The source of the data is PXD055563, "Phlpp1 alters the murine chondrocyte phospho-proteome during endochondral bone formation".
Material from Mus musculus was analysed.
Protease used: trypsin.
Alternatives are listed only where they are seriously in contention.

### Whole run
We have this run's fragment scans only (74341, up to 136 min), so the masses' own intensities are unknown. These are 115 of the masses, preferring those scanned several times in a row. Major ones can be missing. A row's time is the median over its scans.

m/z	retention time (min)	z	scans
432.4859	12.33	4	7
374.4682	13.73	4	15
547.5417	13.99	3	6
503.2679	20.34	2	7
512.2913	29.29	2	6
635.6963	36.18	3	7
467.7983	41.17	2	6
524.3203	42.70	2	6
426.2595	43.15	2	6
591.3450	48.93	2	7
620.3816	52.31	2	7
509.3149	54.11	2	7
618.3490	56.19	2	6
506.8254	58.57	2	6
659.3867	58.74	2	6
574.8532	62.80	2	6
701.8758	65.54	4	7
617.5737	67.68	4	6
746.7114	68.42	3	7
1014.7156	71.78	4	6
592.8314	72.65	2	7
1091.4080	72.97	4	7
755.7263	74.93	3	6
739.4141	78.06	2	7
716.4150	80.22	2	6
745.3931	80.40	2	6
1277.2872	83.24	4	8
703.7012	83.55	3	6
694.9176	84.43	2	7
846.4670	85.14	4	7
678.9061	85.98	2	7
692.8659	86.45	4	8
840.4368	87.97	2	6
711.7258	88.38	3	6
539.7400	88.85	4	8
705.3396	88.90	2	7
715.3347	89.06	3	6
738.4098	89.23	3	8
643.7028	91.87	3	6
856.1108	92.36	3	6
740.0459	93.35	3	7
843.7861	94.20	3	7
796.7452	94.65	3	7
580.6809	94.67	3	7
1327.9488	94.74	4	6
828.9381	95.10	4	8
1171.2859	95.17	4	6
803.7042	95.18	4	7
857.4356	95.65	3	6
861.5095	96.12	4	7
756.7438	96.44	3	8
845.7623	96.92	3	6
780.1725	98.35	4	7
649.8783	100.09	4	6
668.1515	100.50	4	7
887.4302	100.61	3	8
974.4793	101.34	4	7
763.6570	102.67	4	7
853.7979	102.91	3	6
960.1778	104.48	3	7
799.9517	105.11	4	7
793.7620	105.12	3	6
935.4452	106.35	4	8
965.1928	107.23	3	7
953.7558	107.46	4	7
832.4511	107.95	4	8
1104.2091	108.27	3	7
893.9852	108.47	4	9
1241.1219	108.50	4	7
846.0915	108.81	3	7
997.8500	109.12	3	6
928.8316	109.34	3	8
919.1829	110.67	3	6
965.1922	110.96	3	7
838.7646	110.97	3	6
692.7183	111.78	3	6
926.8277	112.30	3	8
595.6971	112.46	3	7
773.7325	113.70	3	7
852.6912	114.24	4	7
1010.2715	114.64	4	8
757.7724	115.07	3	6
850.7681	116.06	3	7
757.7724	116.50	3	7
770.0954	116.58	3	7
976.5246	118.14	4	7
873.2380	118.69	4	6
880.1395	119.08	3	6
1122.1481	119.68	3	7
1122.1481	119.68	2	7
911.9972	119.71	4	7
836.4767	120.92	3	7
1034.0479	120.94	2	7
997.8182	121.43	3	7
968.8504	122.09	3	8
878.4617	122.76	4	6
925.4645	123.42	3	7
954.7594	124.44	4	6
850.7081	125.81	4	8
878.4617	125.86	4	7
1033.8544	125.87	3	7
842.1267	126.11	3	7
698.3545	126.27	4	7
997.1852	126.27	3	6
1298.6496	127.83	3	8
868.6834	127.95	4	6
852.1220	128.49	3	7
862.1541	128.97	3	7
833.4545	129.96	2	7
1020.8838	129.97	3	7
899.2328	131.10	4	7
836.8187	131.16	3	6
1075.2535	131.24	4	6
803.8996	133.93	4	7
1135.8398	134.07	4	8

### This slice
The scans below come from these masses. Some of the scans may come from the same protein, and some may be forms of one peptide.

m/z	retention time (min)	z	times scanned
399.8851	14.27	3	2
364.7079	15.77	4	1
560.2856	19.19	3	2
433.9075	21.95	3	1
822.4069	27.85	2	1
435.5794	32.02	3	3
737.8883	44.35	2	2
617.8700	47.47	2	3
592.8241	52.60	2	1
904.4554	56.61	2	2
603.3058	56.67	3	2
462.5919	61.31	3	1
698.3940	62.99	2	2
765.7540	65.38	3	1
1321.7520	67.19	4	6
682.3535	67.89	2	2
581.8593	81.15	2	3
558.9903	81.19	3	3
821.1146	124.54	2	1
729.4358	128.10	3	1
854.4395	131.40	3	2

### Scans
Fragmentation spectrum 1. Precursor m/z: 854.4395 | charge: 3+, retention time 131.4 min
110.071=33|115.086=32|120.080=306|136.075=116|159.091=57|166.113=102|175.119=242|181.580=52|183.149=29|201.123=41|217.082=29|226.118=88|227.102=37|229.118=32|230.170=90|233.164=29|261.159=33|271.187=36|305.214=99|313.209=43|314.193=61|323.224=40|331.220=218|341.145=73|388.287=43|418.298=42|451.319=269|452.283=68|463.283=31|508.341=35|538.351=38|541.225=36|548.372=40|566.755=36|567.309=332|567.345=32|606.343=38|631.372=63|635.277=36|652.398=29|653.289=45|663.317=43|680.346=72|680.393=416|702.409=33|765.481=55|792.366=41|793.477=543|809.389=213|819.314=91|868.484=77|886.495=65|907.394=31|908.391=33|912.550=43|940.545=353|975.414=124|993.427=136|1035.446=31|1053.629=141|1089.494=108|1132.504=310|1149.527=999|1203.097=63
Assignment: (tmtpro)-FDLIFLMLDPQDEAYDRR
Confidence: near certain, 99%
Peak labels: 120.080 (immonium F) | 136.075 (immonium Y) | 166.113 (y2^2) | 175.119 (y1) | 201.123 (internal DL-CO) | 226.118 (internal PQ) | 229.118 (internal DL) | 233.164 (internal IF-CO) | 261.159 (internal IF) | 305.214 (intact tag) | 313.209 (y2-H2O) | 314.193 (y2-NH3) | 331.220 (y2) | 341.145 (internal DPQ) | 452.283 (b1) | 541.225 (internal PQDEA) | 566.755 (y9-NH3^2) | 567.309 (b2) | 652.398 (a3) | 663.317 (y5-NH3) | 680.346 (y5) | 680.393 (b3) | 765.481 (a4) | 792.366 (y6-NH3) | 793.477 (b4) | 809.389 (y6) | 907.394 (y7-NH3) | 908.391 (y7-NH3 iso1) | 912.550 (a5) | 940.545 (b5) | 1035.446 (y8-NH3) | 1053.629 (b6) | 1132.504 (y9-NH3) | 1149.527 (y9)

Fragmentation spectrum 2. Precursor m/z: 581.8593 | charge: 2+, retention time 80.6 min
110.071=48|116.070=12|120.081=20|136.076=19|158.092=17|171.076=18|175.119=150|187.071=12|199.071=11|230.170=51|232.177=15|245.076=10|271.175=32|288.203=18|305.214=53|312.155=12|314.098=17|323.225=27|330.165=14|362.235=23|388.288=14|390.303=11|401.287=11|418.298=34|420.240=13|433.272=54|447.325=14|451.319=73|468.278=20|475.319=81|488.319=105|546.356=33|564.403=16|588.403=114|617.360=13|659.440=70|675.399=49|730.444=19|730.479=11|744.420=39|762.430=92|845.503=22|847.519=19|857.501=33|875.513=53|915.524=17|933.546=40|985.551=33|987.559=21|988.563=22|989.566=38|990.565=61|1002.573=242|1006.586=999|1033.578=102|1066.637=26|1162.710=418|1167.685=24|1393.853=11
Assignment: (tmtpro)-QLESLIR
Confidence: near certain, 99%
Peak labels: 158.092 (y1-NH3) | 175.119 (y1) | 271.175 (y2-NH3) | 288.203 (y2) | 305.214 (intact tag) | 401.287 (y3) | 433.272 (b1) | 488.319 (y4) | 546.356 (b2) | 617.360 (y5) | 675.399 (b3) | 730.444 (y6) | 744.420 (b4-H2O) | 762.430 (b4) | 847.519 (a5) | 857.501 (b5-H2O) | 875.513 (b5) | 1162.710 (prec)

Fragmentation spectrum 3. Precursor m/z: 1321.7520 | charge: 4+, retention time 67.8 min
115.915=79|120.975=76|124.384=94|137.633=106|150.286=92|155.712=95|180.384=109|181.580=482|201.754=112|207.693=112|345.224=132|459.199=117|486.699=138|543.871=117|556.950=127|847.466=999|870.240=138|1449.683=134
Assignment: no reliable match

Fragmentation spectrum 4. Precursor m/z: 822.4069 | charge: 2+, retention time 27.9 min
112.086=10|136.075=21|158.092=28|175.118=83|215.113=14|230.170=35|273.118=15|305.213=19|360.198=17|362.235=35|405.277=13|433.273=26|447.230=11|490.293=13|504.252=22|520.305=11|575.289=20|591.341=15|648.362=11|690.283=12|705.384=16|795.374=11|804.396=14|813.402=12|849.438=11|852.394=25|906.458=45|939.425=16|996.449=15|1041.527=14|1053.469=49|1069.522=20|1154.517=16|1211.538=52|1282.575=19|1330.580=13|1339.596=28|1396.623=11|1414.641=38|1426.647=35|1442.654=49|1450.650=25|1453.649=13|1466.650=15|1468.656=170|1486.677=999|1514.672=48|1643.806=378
Assignment: (tmtpro)-GAGTGGSGGYAGSGAGR
Confidence: near certain, 99%
Peak labels: 112.086 (immonium R-NH3) | 136.075 (immonium Y) | 158.092 (y1-NH3) | 175.118 (y1) | 215.113 (y2-NH3) | 273.118 (internal GTGG) | 305.213 (intact tag) | 360.198 (y4) | 362.235 (b1) | 405.277 (a2) | 433.273 (b2) | 447.230 (y5) | 490.293 (b3) | 504.252 (y6) | 575.289 (y7) | 591.341 (b4) | 648.362 (b5) | 705.384 (b6) | 795.374 (y9) | 813.402 (prec-H2O^2) | 849.438 (b8) | 852.394 (y10) | 906.458 (b9) | 939.425 (y11) | 996.449 (y12) | 1041.527 (a10) | 1053.469 (y13) | 1069.522 (b10) | 1154.517 (y14) | 1211.538 (y15) | 1282.575 (y16) | 1643.806 (prec)

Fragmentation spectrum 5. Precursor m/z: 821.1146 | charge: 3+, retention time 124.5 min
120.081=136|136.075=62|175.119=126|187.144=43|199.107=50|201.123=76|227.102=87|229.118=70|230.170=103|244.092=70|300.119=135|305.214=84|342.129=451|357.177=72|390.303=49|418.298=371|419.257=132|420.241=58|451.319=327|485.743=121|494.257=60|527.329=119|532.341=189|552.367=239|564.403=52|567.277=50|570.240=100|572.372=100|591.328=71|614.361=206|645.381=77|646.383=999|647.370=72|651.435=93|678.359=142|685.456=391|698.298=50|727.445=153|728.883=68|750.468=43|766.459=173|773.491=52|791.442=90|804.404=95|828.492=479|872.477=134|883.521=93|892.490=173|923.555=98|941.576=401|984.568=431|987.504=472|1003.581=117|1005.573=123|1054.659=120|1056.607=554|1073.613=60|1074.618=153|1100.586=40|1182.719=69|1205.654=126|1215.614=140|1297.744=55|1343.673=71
Assignment: (tmtpro)-NLNPEDIDQLITISGM(ox)VIR
Confidence: near certain, 99%
Peak labels: 175.119 (y1) | 305.214 (intact tag) | 342.129 (internal PED) | 357.177 (internal IDQ) | 419.257 (b1) | 527.329 (y5-CH4SO) | 532.341 (b2) | 570.240 (internal PEDID) | 591.328 (y5) | 614.361 (y6-CH4SO) | 646.383 (b3) | 678.359 (y6) | 698.298 (internal PEDIDQ) | 727.445 (y7-CH4SO) | 791.442 (y7) | 828.492 (y8-CH4SO) | 872.477 (b5) | 892.490 (y8) | 941.576 (y9-CH4SO) | 987.504 (b6) | 1005.573 (y9) | 1054.659 (y10-CH4SO) | 1100.586 (b7) | 1182.719 (y11-CH4SO) | 1215.614 (b8) | 1297.744 (y12-CH4SO) | 1343.673 (b9)
Probable second peptide in the scan: (tmtpro)-LPGISETAMIFAGVDVTK(tmtpro) (3+, m/z 819.80): 451.319 (y1) | 552.367 (y2) | 572.372 (b3) | 651.435 (y3) | 685.456 (b4) | 766.459 (y4) | 1073.613 (b8)

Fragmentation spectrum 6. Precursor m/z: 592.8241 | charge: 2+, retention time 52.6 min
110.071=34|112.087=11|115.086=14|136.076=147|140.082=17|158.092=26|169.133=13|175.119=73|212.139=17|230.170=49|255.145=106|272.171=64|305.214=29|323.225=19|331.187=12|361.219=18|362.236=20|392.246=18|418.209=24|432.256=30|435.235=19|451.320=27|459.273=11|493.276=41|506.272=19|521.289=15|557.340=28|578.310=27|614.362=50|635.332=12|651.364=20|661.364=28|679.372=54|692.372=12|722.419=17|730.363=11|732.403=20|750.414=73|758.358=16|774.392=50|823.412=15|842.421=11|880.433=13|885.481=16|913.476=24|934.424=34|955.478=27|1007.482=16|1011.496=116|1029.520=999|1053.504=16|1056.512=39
Assignment: (tmtpro)-GMVSAYPR
Confidence: near certain, 99%
Peak labels: 112.087 (immonium R-NH3) | 136.076 (immonium Y) | 158.092 (y1-NH3) | 175.119 (y1) | 255.145 (y2-NH3) | 272.171 (y2) | 305.214 (intact tag) | 362.236 (b1) | 418.209 (y3-NH3) | 435.235 (y3) | 493.276 (b2) | 506.272 (y4) | 661.364 (b4-H2O) | 679.372 (b4) | 692.372 (y6) | 722.419 (a5) | 732.403 (b5-H2O) | 750.414 (b5) | 823.412 (y7) | 885.481 (a6) | 913.476 (b6)

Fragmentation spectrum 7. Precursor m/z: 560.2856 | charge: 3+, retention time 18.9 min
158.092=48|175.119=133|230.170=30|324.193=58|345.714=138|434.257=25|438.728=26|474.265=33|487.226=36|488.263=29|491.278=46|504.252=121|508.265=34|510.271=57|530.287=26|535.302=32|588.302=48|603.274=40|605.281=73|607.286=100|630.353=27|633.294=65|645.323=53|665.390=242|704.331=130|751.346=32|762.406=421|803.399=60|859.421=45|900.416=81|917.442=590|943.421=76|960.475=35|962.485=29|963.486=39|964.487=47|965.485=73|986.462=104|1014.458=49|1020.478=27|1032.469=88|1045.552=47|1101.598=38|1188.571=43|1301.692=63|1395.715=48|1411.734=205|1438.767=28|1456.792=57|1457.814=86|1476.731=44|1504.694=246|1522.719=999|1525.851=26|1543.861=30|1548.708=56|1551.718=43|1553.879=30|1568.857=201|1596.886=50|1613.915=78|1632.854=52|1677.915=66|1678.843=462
Assignment: (tmtpro)-GERN(deam)NVAENQSR
Confidence: near certain, 99%
Peak labels: 158.092 (y1-NH3) | 175.119 (y1) | 324.193 (b3^2) | 438.728 (b5^2) | 487.226 (y4-NH3) | 488.263 (b6^2) | 491.278 (b2) | 504.252 (y4) | 588.302 (b8^2) | 630.353 (b3-NH3) | 633.294 (y5) | 645.323 (b9^2) | 704.331 (y6) | 762.406 (b4) | 803.399 (y7) | 859.421 (b5-NH3) | 900.416 (y8-NH3) | 917.442 (y8) | 1014.458 (y9-H2O) | 1032.469 (y9) | 1188.571 (y10) | 1678.843 (prec)

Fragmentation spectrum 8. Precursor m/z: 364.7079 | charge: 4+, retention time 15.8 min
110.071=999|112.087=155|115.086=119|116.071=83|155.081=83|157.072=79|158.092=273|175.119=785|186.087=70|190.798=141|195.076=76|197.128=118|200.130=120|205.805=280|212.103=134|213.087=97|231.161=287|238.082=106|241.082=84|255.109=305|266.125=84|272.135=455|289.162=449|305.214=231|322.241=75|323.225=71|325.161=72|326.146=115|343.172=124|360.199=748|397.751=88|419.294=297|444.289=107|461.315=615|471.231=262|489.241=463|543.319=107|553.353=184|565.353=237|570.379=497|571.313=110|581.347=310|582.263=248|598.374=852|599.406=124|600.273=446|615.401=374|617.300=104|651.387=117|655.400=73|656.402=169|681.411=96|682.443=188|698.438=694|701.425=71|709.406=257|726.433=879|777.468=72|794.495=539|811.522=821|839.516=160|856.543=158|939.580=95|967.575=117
Assignment: (tmtpro)-RHQLQEANR
Confidence: near certain, 99%
Peak labels: 110.071 (immonium H) | 112.087 (immonium R-NH3) | 158.092 (y1-NH3) | 175.119 (y1) | 186.087 (internal AN) | 200.130 (b2^3) | 231.161 (b1^2) | 266.125 (internal HQ) | 272.135 (y2-NH3) | 289.162 (y2) | 305.214 (intact tag) | 343.172 (y3-NH3) | 360.199 (y3) | 461.315 (b1) | 471.231 (y4-H2O) | 489.241 (y4) | 570.379 (a2) | 581.347 (b2-NH3) | 598.374 (b2) | 600.273 (y5-NH3) | 617.300 (y5) | 698.438 (a3) | 709.406 (b3-NH3) | 726.433 (b3) | 811.522 (a4) | 839.516 (b4) | 939.580 (a5) | 967.575 (b5)

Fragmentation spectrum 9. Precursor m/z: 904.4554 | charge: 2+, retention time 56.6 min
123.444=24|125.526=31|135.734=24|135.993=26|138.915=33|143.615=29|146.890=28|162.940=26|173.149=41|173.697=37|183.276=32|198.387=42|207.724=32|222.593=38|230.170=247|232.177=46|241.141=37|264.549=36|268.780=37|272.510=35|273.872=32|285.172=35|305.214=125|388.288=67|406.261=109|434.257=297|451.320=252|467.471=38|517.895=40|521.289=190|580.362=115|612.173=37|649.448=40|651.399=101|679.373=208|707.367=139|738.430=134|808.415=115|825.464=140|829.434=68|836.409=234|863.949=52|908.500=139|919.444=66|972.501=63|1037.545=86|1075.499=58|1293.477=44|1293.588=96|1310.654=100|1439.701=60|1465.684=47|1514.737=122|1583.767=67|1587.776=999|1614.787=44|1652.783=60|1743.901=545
Assignment: (tmtpro)-ESWEM(ox)SSAEK(tmtpro)
Confidence: near certain, 99%
Peak labels: 305.214 (intact tag) | 406.261 (a1) | 434.257 (b1) | 451.320 (y1) | 521.289 (b2) | 580.362 (y2) | 651.399 (y3) | 679.373 (a3) | 707.367 (b3) | 738.430 (y4) | 808.415 (a4) | 825.464 (y5) | 836.409 (b4) | 908.500 (y6-CH4SO) | 919.444 (b5-CH4SO) | 972.501 (y6) | 1037.545 (y7-CH4SO) | 1293.588 (b9-CH4SO) | 1310.654 (y9-CH4SO)

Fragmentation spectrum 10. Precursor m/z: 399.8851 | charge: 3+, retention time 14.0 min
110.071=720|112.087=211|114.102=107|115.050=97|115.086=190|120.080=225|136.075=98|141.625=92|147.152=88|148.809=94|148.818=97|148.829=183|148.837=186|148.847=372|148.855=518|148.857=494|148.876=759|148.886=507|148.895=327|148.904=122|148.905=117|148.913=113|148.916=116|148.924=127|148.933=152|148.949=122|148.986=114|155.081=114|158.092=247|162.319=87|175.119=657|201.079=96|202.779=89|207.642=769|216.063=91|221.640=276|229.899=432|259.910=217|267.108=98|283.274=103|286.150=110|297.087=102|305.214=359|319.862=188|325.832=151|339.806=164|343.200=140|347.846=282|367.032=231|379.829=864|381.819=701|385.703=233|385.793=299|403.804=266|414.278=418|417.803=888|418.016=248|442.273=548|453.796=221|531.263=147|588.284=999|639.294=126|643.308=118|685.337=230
Assignment: (tmtpro)-HAPGGGGGQR
Confidence: near certain, 98%
Peak labels: 110.071 (immonium H) | 112.087 (immonium R-NH3) | 158.092 (y1-NH3) | 175.119 (y1) | 221.640 (b1^2) | 286.150 (y2-NH3) | 305.214 (intact tag) | 414.278 (a1) | 442.273 (b1) | 531.263 (y6) | 588.284 (y7) | 685.337 (y8)

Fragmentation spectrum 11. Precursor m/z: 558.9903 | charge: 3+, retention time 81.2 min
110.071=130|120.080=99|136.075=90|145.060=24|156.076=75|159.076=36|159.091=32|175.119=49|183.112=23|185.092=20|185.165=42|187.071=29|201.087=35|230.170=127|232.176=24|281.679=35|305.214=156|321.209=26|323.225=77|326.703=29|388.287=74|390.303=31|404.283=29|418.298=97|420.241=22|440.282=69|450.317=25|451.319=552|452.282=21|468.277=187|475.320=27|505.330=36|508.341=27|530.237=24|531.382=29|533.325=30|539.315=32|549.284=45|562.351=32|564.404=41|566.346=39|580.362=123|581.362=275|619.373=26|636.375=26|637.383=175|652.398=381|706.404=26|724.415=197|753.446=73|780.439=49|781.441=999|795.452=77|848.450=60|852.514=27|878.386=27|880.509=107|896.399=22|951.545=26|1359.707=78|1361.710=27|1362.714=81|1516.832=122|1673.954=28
Assignment: (tmtpro)-YLAEVASGEK(tmtpro)
Confidence: near certain, 99%
Peak labels: 136.075 (immonium Y) | 145.060 (internal SG) | 159.076 (internal AS) | 187.071 (internal GE) | 201.087 (internal AE) | 281.679 (y2-H2O^2) | 305.214 (intact tag) | 440.282 (a1) | 451.319 (y1) | 468.277 (b1) | 562.351 (y2-H2O) | 580.362 (y2) | 581.362 (b2) | 619.373 (y3-H2O) | 637.383 (y3) | 652.398 (b3) | 706.404 (y4-H2O) | 724.415 (y4) | 753.446 (a4) | 781.441 (b4) | 795.452 (y5) | 852.514 (a5) | 880.509 (b5) | 951.545 (b6)

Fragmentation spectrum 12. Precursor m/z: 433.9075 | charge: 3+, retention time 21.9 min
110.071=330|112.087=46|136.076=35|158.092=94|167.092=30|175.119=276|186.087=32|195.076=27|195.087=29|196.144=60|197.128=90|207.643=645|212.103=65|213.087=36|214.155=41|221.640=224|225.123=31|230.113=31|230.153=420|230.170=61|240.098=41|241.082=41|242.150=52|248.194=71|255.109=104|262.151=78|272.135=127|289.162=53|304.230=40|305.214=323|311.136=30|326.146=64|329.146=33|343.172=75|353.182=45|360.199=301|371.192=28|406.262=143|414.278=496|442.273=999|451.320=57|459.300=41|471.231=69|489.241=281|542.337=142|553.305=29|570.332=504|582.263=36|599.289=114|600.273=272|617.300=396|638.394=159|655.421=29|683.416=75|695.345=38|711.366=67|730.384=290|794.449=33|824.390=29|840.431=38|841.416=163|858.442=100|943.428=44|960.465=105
Relative to scan 8, this peptide measures about 156.10 Da lighter. Shared peaks include that scan's y1, y2, y3, y4 and y5. Shifted by that mass: that scan's b2 to 442.273 (b1 here), b3 to 570.332 (b2 here), b4 to 683.416 (b3 here).
Assignment: (tmtpro)-HQLQEANR
Confidence: near certain, 99%
Peak labels: 110.071 (immonium H) | 112.087 (immonium R-NH3) | 158.092 (y1-NH3) | 175.119 (y1) | 186.087 (internal AN) | 214.155 (internal QL-CO) | 221.640 (b1^2) | 242.150 (internal QL) | 272.135 (y2-NH3) | 289.162 (y2) | 305.214 (intact tag) | 311.136 (internal QEA-H2O) | 329.146 (internal QEA) | 343.172 (y3-NH3) | 353.182 (internal LQE-H2O) | 360.199 (y3) | 371.192 (internal LQE) | 414.278 (a1) | 442.273 (b1) | 471.231 (y4-H2O) | 489.241 (y4) | 542.337 (a2) | 553.305 (b2-NH3) | 570.332 (b2) | 599.289 (y5-H2O) | 600.273 (y5-NH3) | 617.300 (y5) | 655.421 (a3) | 683.416 (b3) | 730.384 (y6) | 794.449 (b4-NH3) | 840.431 (y7-H2O) | 841.416 (y7-NH3) | 858.442 (y7)

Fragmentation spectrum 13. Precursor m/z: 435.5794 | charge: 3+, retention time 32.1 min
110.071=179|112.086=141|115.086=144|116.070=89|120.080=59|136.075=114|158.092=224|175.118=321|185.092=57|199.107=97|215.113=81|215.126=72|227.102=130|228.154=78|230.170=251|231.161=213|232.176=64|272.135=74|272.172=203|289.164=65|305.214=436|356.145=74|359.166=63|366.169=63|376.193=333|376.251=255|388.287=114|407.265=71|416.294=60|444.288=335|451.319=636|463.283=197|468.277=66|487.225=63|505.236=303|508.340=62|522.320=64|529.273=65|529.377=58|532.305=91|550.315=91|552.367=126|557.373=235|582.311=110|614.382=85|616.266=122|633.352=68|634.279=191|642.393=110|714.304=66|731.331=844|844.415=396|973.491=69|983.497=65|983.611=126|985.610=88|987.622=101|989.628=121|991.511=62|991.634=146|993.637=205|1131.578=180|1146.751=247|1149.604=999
Assignment: (tmtpro)-RLPEESGGR
Confidence: near certain, 99%
Peak labels: 112.086 (immonium R-NH3) | 158.092 (y1-NH3) | 175.118 (y1) | 215.113 (y2-NH3) | 231.161 (b1^2) | 272.135 (y3-NH3) | 289.164 (y3) | 305.214 (intact tag) | 356.145 (internal PEE) | 359.166 (y4-NH3) | 366.169 (y7^2) | 376.193 (y4) | 487.225 (y5-H2O) | 505.236 (y5) | 557.373 (b2-NH3) | 616.266 (y6-H2O) | 634.279 (y6) | 714.304 (y7-NH3) | 731.331 (y7) | 844.415 (y8)

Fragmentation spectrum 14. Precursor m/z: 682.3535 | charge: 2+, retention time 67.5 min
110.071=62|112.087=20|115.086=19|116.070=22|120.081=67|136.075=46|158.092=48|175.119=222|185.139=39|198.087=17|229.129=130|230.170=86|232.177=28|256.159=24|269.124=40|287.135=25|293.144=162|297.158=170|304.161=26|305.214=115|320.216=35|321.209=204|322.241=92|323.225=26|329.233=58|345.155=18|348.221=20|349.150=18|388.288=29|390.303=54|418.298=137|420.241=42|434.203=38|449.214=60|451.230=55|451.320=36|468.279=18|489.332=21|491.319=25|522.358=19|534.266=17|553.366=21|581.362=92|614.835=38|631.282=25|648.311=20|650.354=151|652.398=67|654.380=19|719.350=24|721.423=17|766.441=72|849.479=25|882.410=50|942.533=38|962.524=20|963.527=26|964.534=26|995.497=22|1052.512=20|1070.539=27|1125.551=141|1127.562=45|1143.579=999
Assignment: (tmtpro)-LYANM(ox)FER
Confidence: near certain, 99%
Peak labels: 112.087 (immonium R-NH3) | 120.081 (immonium F) | 136.075 (immonium Y) | 158.092 (y1-NH3) | 175.119 (y1) | 287.135 (y2-NH3) | 304.161 (y2) | 305.214 (intact tag) | 349.150 (internal YAN) | 390.303 (a1) | 418.298 (b1) | 434.203 (y3-NH3) | 451.230 (y3) | 534.266 (y4-CH4SO) | 553.366 (a2) | 581.362 (b2) | 648.311 (y5-CH4SO) | 650.354 (prec-CH4SO^2) | 652.398 (b3) | 719.350 (y6-CH4SO) | 766.441 (b4) | 849.479 (b5-CH4SO) | 882.410 (y7-CH4SO)

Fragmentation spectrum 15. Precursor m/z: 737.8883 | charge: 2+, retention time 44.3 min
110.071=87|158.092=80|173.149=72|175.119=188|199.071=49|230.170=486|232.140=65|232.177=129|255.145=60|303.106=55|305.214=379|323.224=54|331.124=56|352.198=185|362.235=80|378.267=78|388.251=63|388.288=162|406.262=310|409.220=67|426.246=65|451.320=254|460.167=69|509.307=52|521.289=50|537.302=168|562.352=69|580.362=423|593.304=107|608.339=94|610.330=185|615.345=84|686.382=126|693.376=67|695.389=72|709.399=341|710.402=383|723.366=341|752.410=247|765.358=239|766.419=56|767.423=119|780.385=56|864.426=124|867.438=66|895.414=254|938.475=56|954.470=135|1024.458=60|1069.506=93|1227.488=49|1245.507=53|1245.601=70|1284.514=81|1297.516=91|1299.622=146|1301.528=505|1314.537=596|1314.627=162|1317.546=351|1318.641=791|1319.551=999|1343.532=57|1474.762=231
Assignment: (tmtpro)-TMADGN(deam)EK(tmtpro)
Confidence: near certain, 99%
Peak labels: 305.214 (intact tag) | 378.267 (a1) | 406.262 (b1) | 451.320 (y1) | 509.307 (a2) | 537.302 (b2) | 562.352 (y2-H2O) | 580.362 (y2) | 608.339 (b3) | 695.389 (y3) | 723.366 (b4) | 752.410 (y4) | 780.385 (b5) | 867.438 (y5) | 895.414 (b6) | 938.475 (y6) | 1024.458 (b7) | 1069.506 (y7) | 1474.762 (prec)

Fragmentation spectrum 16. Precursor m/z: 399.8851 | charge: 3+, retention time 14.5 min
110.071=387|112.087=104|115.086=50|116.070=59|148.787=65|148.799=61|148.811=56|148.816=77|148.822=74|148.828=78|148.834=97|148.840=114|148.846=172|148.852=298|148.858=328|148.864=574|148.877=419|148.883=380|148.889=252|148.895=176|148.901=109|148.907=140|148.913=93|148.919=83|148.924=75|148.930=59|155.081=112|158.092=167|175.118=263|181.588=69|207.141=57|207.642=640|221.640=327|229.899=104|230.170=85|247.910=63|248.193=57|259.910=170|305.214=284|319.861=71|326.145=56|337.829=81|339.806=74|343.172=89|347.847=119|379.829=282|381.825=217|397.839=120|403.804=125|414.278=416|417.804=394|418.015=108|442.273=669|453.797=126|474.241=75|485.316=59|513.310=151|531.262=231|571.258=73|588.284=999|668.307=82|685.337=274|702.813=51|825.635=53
The same precursor as scan 10. Recurring here: scan 10's b1, b1^2, y1, y6, y7 and y8.
Assignment: (tmtpro)-HAPGGGGGQR
Confidence: near certain, 99%
Peak labels: 110.071 (immonium H) | 112.087 (immonium R-NH3) | 158.092 (y1-NH3) | 175.118 (y1) | 221.640 (b1^2) | 305.214 (intact tag) | 326.145 (internal PGGGG) | 343.172 (y8^2) | 414.278 (a1) | 442.273 (b1) | 474.241 (y5) | 485.316 (a2) | 513.310 (b2) | 531.262 (y6) | 571.258 (y7-NH3) | 588.284 (y7) | 668.307 (y8-NH3) | 685.337 (y8)

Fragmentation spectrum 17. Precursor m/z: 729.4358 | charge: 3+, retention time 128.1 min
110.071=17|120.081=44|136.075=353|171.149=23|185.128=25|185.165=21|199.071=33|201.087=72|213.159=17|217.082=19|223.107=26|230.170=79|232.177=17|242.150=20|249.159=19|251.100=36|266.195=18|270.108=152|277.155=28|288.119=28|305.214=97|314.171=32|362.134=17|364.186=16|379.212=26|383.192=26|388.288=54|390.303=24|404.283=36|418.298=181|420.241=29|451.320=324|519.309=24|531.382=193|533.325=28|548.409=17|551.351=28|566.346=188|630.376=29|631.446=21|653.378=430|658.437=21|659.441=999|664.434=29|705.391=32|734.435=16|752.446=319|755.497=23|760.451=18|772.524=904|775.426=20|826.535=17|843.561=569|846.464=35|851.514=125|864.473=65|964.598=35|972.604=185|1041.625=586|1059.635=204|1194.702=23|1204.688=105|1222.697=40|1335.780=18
Assignment: (tmtpro)-ILQIAESYLVVSDK(tmtpro)
Confidence: near certain, 99%
Peak labels: 136.075 (immonium Y) | 185.128 (internal IA) | 185.165 (internal LV-CO) | 199.071 (internal ES-H2O) | 201.087 (internal AE) | 213.159 (internal LV) | 217.082 (internal ES) | 223.107 (internal SY-CO) | 242.150 (internal LQ) | 249.159 (internal YL-CO) | 251.100 (internal SY) | 270.108 (internal AES-H2O) | 277.155 (internal YL) | 288.119 (internal AES) | 305.214 (intact tag) | 314.171 (internal IAE) | 364.186 (internal SYL) | 390.303 (a1) | 418.298 (b1) | 451.320 (y1) | 531.382 (b2) | 566.346 (y2) | 631.446 (a3) | 653.378 (y3) | 659.441 (b3) | 734.435 (y4-H2O) | 752.446 (y4) | 755.497 (b4-NH3) | 772.524 (b4) | 826.535 (b5-NH3) | 843.561 (b5) | 851.514 (y5) | 964.598 (y6) | 972.604 (b6) | 1041.625 (b7-H2O) | 1059.635 (b7) | 1194.702 (a8) | 1204.688 (b8-H2O) | 1222.697 (b8) | 1335.780 (b9)

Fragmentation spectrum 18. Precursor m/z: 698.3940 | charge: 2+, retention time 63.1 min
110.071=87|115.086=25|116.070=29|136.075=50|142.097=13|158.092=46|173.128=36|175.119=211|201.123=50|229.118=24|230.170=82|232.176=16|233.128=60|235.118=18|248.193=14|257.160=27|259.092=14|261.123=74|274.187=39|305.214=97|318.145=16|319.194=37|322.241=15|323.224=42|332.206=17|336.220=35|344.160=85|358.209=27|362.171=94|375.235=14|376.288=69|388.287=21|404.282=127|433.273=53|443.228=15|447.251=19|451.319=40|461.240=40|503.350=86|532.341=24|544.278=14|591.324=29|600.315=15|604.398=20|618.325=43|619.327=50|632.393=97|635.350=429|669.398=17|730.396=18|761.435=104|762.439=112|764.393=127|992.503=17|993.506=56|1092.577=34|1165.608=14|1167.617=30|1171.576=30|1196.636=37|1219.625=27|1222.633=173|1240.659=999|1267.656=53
Assignment: (tmtpro)-VVEEPYTVR
Confidence: near certain, 99%
Peak labels: 136.075 (immonium Y) | 158.092 (y1-NH3) | 175.119 (y1) | 257.160 (y2-NH3) | 274.187 (y2) | 305.214 (intact tag) | 344.160 (internal PYT-H2O) | 358.209 (y3-NH3) | 362.171 (internal PYT) | 375.235 (y3) | 376.288 (a1) | 404.282 (b1) | 461.240 (internal PYTV) | 503.350 (b2) | 604.398 (a3) | 618.325 (y5-NH3) | 632.393 (b3) | 635.350 (y5) | 761.435 (b4) | 764.393 (y6) | 992.503 (y8)

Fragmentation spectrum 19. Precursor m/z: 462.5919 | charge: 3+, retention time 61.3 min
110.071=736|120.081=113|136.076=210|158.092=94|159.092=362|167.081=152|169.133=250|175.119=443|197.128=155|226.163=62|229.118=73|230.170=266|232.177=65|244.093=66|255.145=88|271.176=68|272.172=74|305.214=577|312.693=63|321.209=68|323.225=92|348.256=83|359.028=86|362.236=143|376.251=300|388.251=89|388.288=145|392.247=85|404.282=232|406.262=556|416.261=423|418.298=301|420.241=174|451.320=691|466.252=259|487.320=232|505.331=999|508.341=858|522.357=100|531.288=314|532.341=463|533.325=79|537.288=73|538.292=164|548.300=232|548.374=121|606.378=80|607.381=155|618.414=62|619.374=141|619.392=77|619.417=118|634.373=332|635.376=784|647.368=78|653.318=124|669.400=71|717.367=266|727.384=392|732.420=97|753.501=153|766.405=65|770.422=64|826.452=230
Assignment: (tmtpro)-INHWDGAIR
Confidence: near certain, 99%
Peak labels: 110.071 (immonium H) | 158.092 (y1-NH3) | 159.092 (immonium W) | 175.119 (y1) | 244.093 (internal DGA) | 271.176 (y2-NH3) | 305.214 (intact tag) | 416.261 (y4) | 418.298 (b1) | 531.288 (y5) | 532.341 (b2) | 669.400 (b3) | 717.367 (y6)

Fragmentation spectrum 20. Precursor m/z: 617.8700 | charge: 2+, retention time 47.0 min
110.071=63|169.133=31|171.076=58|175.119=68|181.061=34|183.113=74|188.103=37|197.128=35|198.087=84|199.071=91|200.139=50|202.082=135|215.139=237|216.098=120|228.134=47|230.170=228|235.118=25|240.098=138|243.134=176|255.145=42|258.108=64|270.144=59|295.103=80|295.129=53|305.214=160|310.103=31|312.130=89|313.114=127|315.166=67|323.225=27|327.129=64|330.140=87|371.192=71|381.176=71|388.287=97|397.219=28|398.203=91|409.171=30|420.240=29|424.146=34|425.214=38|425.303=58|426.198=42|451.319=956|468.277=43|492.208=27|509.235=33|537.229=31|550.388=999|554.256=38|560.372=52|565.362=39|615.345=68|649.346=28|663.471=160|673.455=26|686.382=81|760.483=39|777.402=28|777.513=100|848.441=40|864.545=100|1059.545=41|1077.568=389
Assignment: LEQSNIVK(tmtpro)
Confidence: near certain, 99%
Peak labels: 188.103 (internal QS-CO) | 198.087 (internal QS-H2O) | 200.139 (internal NI-CO) | 202.082 (internal SN) | 215.139 (a2) | 216.098 (internal QS) | 228.134 (internal NI) | 240.098 (internal EQ-H2O) | 243.134 (b2) | 258.108 (internal EQ) | 305.214 (intact tag) | 312.130 (internal QSN-H2O) | 315.166 (internal SNI) | 330.140 (internal QSN) | 371.192 (b3) | 451.319 (y1) | 550.388 (y2) | 554.256 (b5-H2O) | 663.471 (y3) | 760.483 (y4-NH3) | 777.513 (y4) | 864.545 (y5)

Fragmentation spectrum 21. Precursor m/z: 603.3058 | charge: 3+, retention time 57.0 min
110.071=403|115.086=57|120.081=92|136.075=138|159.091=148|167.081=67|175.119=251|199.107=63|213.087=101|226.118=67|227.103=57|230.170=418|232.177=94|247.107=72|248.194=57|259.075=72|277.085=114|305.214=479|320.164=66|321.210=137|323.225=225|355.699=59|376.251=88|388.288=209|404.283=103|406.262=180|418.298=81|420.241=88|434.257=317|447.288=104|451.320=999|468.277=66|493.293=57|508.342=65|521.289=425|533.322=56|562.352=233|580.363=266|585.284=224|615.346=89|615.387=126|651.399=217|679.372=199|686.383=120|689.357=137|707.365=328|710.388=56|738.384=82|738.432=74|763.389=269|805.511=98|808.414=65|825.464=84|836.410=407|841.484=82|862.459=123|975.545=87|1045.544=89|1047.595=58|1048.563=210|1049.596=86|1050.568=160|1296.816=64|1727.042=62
Same neutral mass as scan 9, at another charge and at about the same time. Recurring here: that scan's b2, b3, b4, y1, y2, y3, y4 and y5.
Assignment: (tmtpro)-ESWEM(ox)SSAEK(tmtpro)
Confidence: near certain, 99%
Peak labels: 159.091 (immonium W) | 259.075 (internal EM(ox)-H2O) | 277.085 (internal EM(ox)) | 305.214 (intact tag) | 406.262 (a1) | 434.257 (b1) | 451.320 (y1) | 493.293 (a2) | 521.289 (b2) | 562.352 (y2-H2O) | 580.363 (y2) | 651.399 (y3) | 679.372 (a3) | 689.357 (b3-H2O) | 707.365 (b3) | 738.432 (y4) | 808.414 (a4) | 825.464 (y5) | 836.410 (b4)

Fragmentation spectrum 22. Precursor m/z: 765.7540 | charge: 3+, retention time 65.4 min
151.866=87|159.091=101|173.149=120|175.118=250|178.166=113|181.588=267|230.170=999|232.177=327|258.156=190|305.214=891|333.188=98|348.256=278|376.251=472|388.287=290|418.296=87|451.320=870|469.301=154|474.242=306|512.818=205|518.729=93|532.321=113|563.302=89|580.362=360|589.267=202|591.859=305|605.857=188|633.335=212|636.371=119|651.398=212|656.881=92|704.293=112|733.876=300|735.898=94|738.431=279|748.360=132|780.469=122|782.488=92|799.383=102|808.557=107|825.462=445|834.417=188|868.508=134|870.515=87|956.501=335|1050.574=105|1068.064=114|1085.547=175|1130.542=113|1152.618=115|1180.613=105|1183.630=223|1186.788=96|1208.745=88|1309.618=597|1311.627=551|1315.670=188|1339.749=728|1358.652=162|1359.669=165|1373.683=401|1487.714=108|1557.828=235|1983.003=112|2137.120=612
Against scan 9, the neutral mass is about 487.34 Da heavier. The peaks in common include scan 9's y1, y2, y3, y4 and y5.
Assignment: (tmtpro)-AK(tmtpro)ESWEMSSAEK(tmtpro)
Confidence: near certain, 99%
Peak labels: 159.091 (immonium W) | 305.214 (intact tag) | 348.256 (a1) | 376.251 (b1) | 451.320 (y1) | 469.301 (b3^2) | 512.818 (b4^2) | 580.362 (y2) | 605.857 (b5^2) | 651.398 (y3) | 735.898 (b7^2) | 738.431 (y4) | 808.557 (b2) | 825.462 (y5) | 956.501 (y6) | 1085.547 (y7) | 1339.749 (b6) | 1358.652 (y9) | 1557.828 (b8)

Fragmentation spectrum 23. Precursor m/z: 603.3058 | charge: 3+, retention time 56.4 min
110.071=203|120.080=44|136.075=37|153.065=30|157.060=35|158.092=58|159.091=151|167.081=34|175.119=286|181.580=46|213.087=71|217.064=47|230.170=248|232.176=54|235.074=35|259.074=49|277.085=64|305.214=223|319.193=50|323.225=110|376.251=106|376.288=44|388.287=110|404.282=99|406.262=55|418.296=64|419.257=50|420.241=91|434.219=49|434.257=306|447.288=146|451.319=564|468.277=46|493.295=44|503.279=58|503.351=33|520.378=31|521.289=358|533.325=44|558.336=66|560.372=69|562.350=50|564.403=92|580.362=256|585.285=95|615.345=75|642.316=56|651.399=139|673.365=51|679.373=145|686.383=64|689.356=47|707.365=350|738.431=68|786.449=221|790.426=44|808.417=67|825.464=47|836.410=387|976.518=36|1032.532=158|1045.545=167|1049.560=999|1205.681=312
The same precursor as scan 21. The peaks in common include that scan's b2, b3, b4, y1, y2, y3, y4 and y5.
Assignment: (tmtpro)-ESWEM(ox)SSAEK(tmtpro)
Confidence: near certain, 99%
Peak labels: 159.091 (immonium W) | 305.214 (intact tag) | 406.262 (a1) | 434.257 (b1) | 451.319 (y1) | 493.295 (a2) | 503.279 (b2-H2O) | 521.289 (b2) | 562.350 (y2-H2O) | 580.362 (y2) | 651.399 (y3) | 679.373 (a3) | 689.356 (b3-H2O) | 707.365 (b3) | 738.431 (y4) | 808.417 (a4) | 825.464 (y5) | 836.410 (b4)

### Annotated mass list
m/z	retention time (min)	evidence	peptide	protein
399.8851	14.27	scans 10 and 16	(tmtpro)-HAPGGGGGQR	Rbm15
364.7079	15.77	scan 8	(tmtpro)-RHQLQEANR	Cluh
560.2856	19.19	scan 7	(tmtpro)-GERN(deam)NVAENQSR	Fkbp4
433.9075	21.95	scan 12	(tmtpro)-HQLQEANR	Cluh
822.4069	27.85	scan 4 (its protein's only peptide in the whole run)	(tmtpro)-GAGTGGSGGYAGSGAGR	Sp7 (rests on one peptide)
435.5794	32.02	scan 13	(tmtpro)-RLPEESGGR	Rbm15
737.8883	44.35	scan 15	(tmtpro)-TMADGN(deam)EK(tmtpro)	Ywhah
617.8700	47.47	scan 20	LEQSNIVK(tmtpro)	Fkbp4
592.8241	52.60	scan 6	(tmtpro)-GMVSAYPR	Mcm4
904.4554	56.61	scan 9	(tmtpro)-ESWEM(ox)SSAEK(tmtpro)	Fkbp4
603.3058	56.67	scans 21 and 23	(tmtpro)-ESWEM(ox)SSAEK(tmtpro)	Fkbp4
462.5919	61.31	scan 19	(tmtpro)-INHWDGAIR	Tbcd
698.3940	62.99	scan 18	(tmtpro)-VVEEPYTVR	Cluh
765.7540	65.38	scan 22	(tmtpro)-AK(tmtpro)ESWEMSSAEK(tmtpro)	Fkbp4
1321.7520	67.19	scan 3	unknown	-
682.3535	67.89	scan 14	(tmtpro)-LYANM(ox)FER	Fkbp4
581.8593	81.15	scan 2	(tmtpro)-QLESLIR	Mcm4 (or a close relative)
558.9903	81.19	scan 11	(tmtpro)-YLAEVASGEK(tmtpro)	Ywhah
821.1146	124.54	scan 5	(tmtpro)-NLNPEDIDQLITISGM(ox)VIR	Mcm4
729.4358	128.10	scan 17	(tmtpro)-ILQIAESYLVVSDK(tmtpro)	Tbcd
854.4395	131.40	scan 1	(tmtpro)-FDLIFLMLDPQDEAYDRR	Mcm4

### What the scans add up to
- Scans 1, 2, 5 and 6: 4 peptides of DNA replication licensing factor MCM4 (Mcm4, P49717). These scans cover residues 272-290, 643-660 and 724-738 of its 862 residues. 1 of the peptides could also come from a close relative.
- Scans 7, 9, 14, 20, 21, 22 and 23: 5 peptides of Peptidyl-prolyl cis-trans isomerase FKBP4 (Fkbp4, P30416). These scans cover residues 255-274, 410-417 and 442-453 of its 458 residues.
- Scans 8, 12 and 18: 3 peptides of Clustered mitochondria protein homolog (Cluh, Q5SW19). These scans cover residues 118-126 and 1265-1273 of its 1315 residues.
- Scans 10, 13 and 16: 2 peptides of RNA-binding protein 15 (Rbm15, Q0VBL3). These scans cover residues 281-290 and 642-650 of its 962 residues.
- Scans 11 and 15: 2 peptides of 14-3-3 protein eta (Ywhah, P68510). These scans cover residues 70-77 and 133-142 of its 246 residues.
- Scans 17 and 19: 2 peptides of Tubulin-specific chaperone D (Tbcd, Q8BYA0). These scans cover residues 189-202 and 574-582 of its 1196 residues.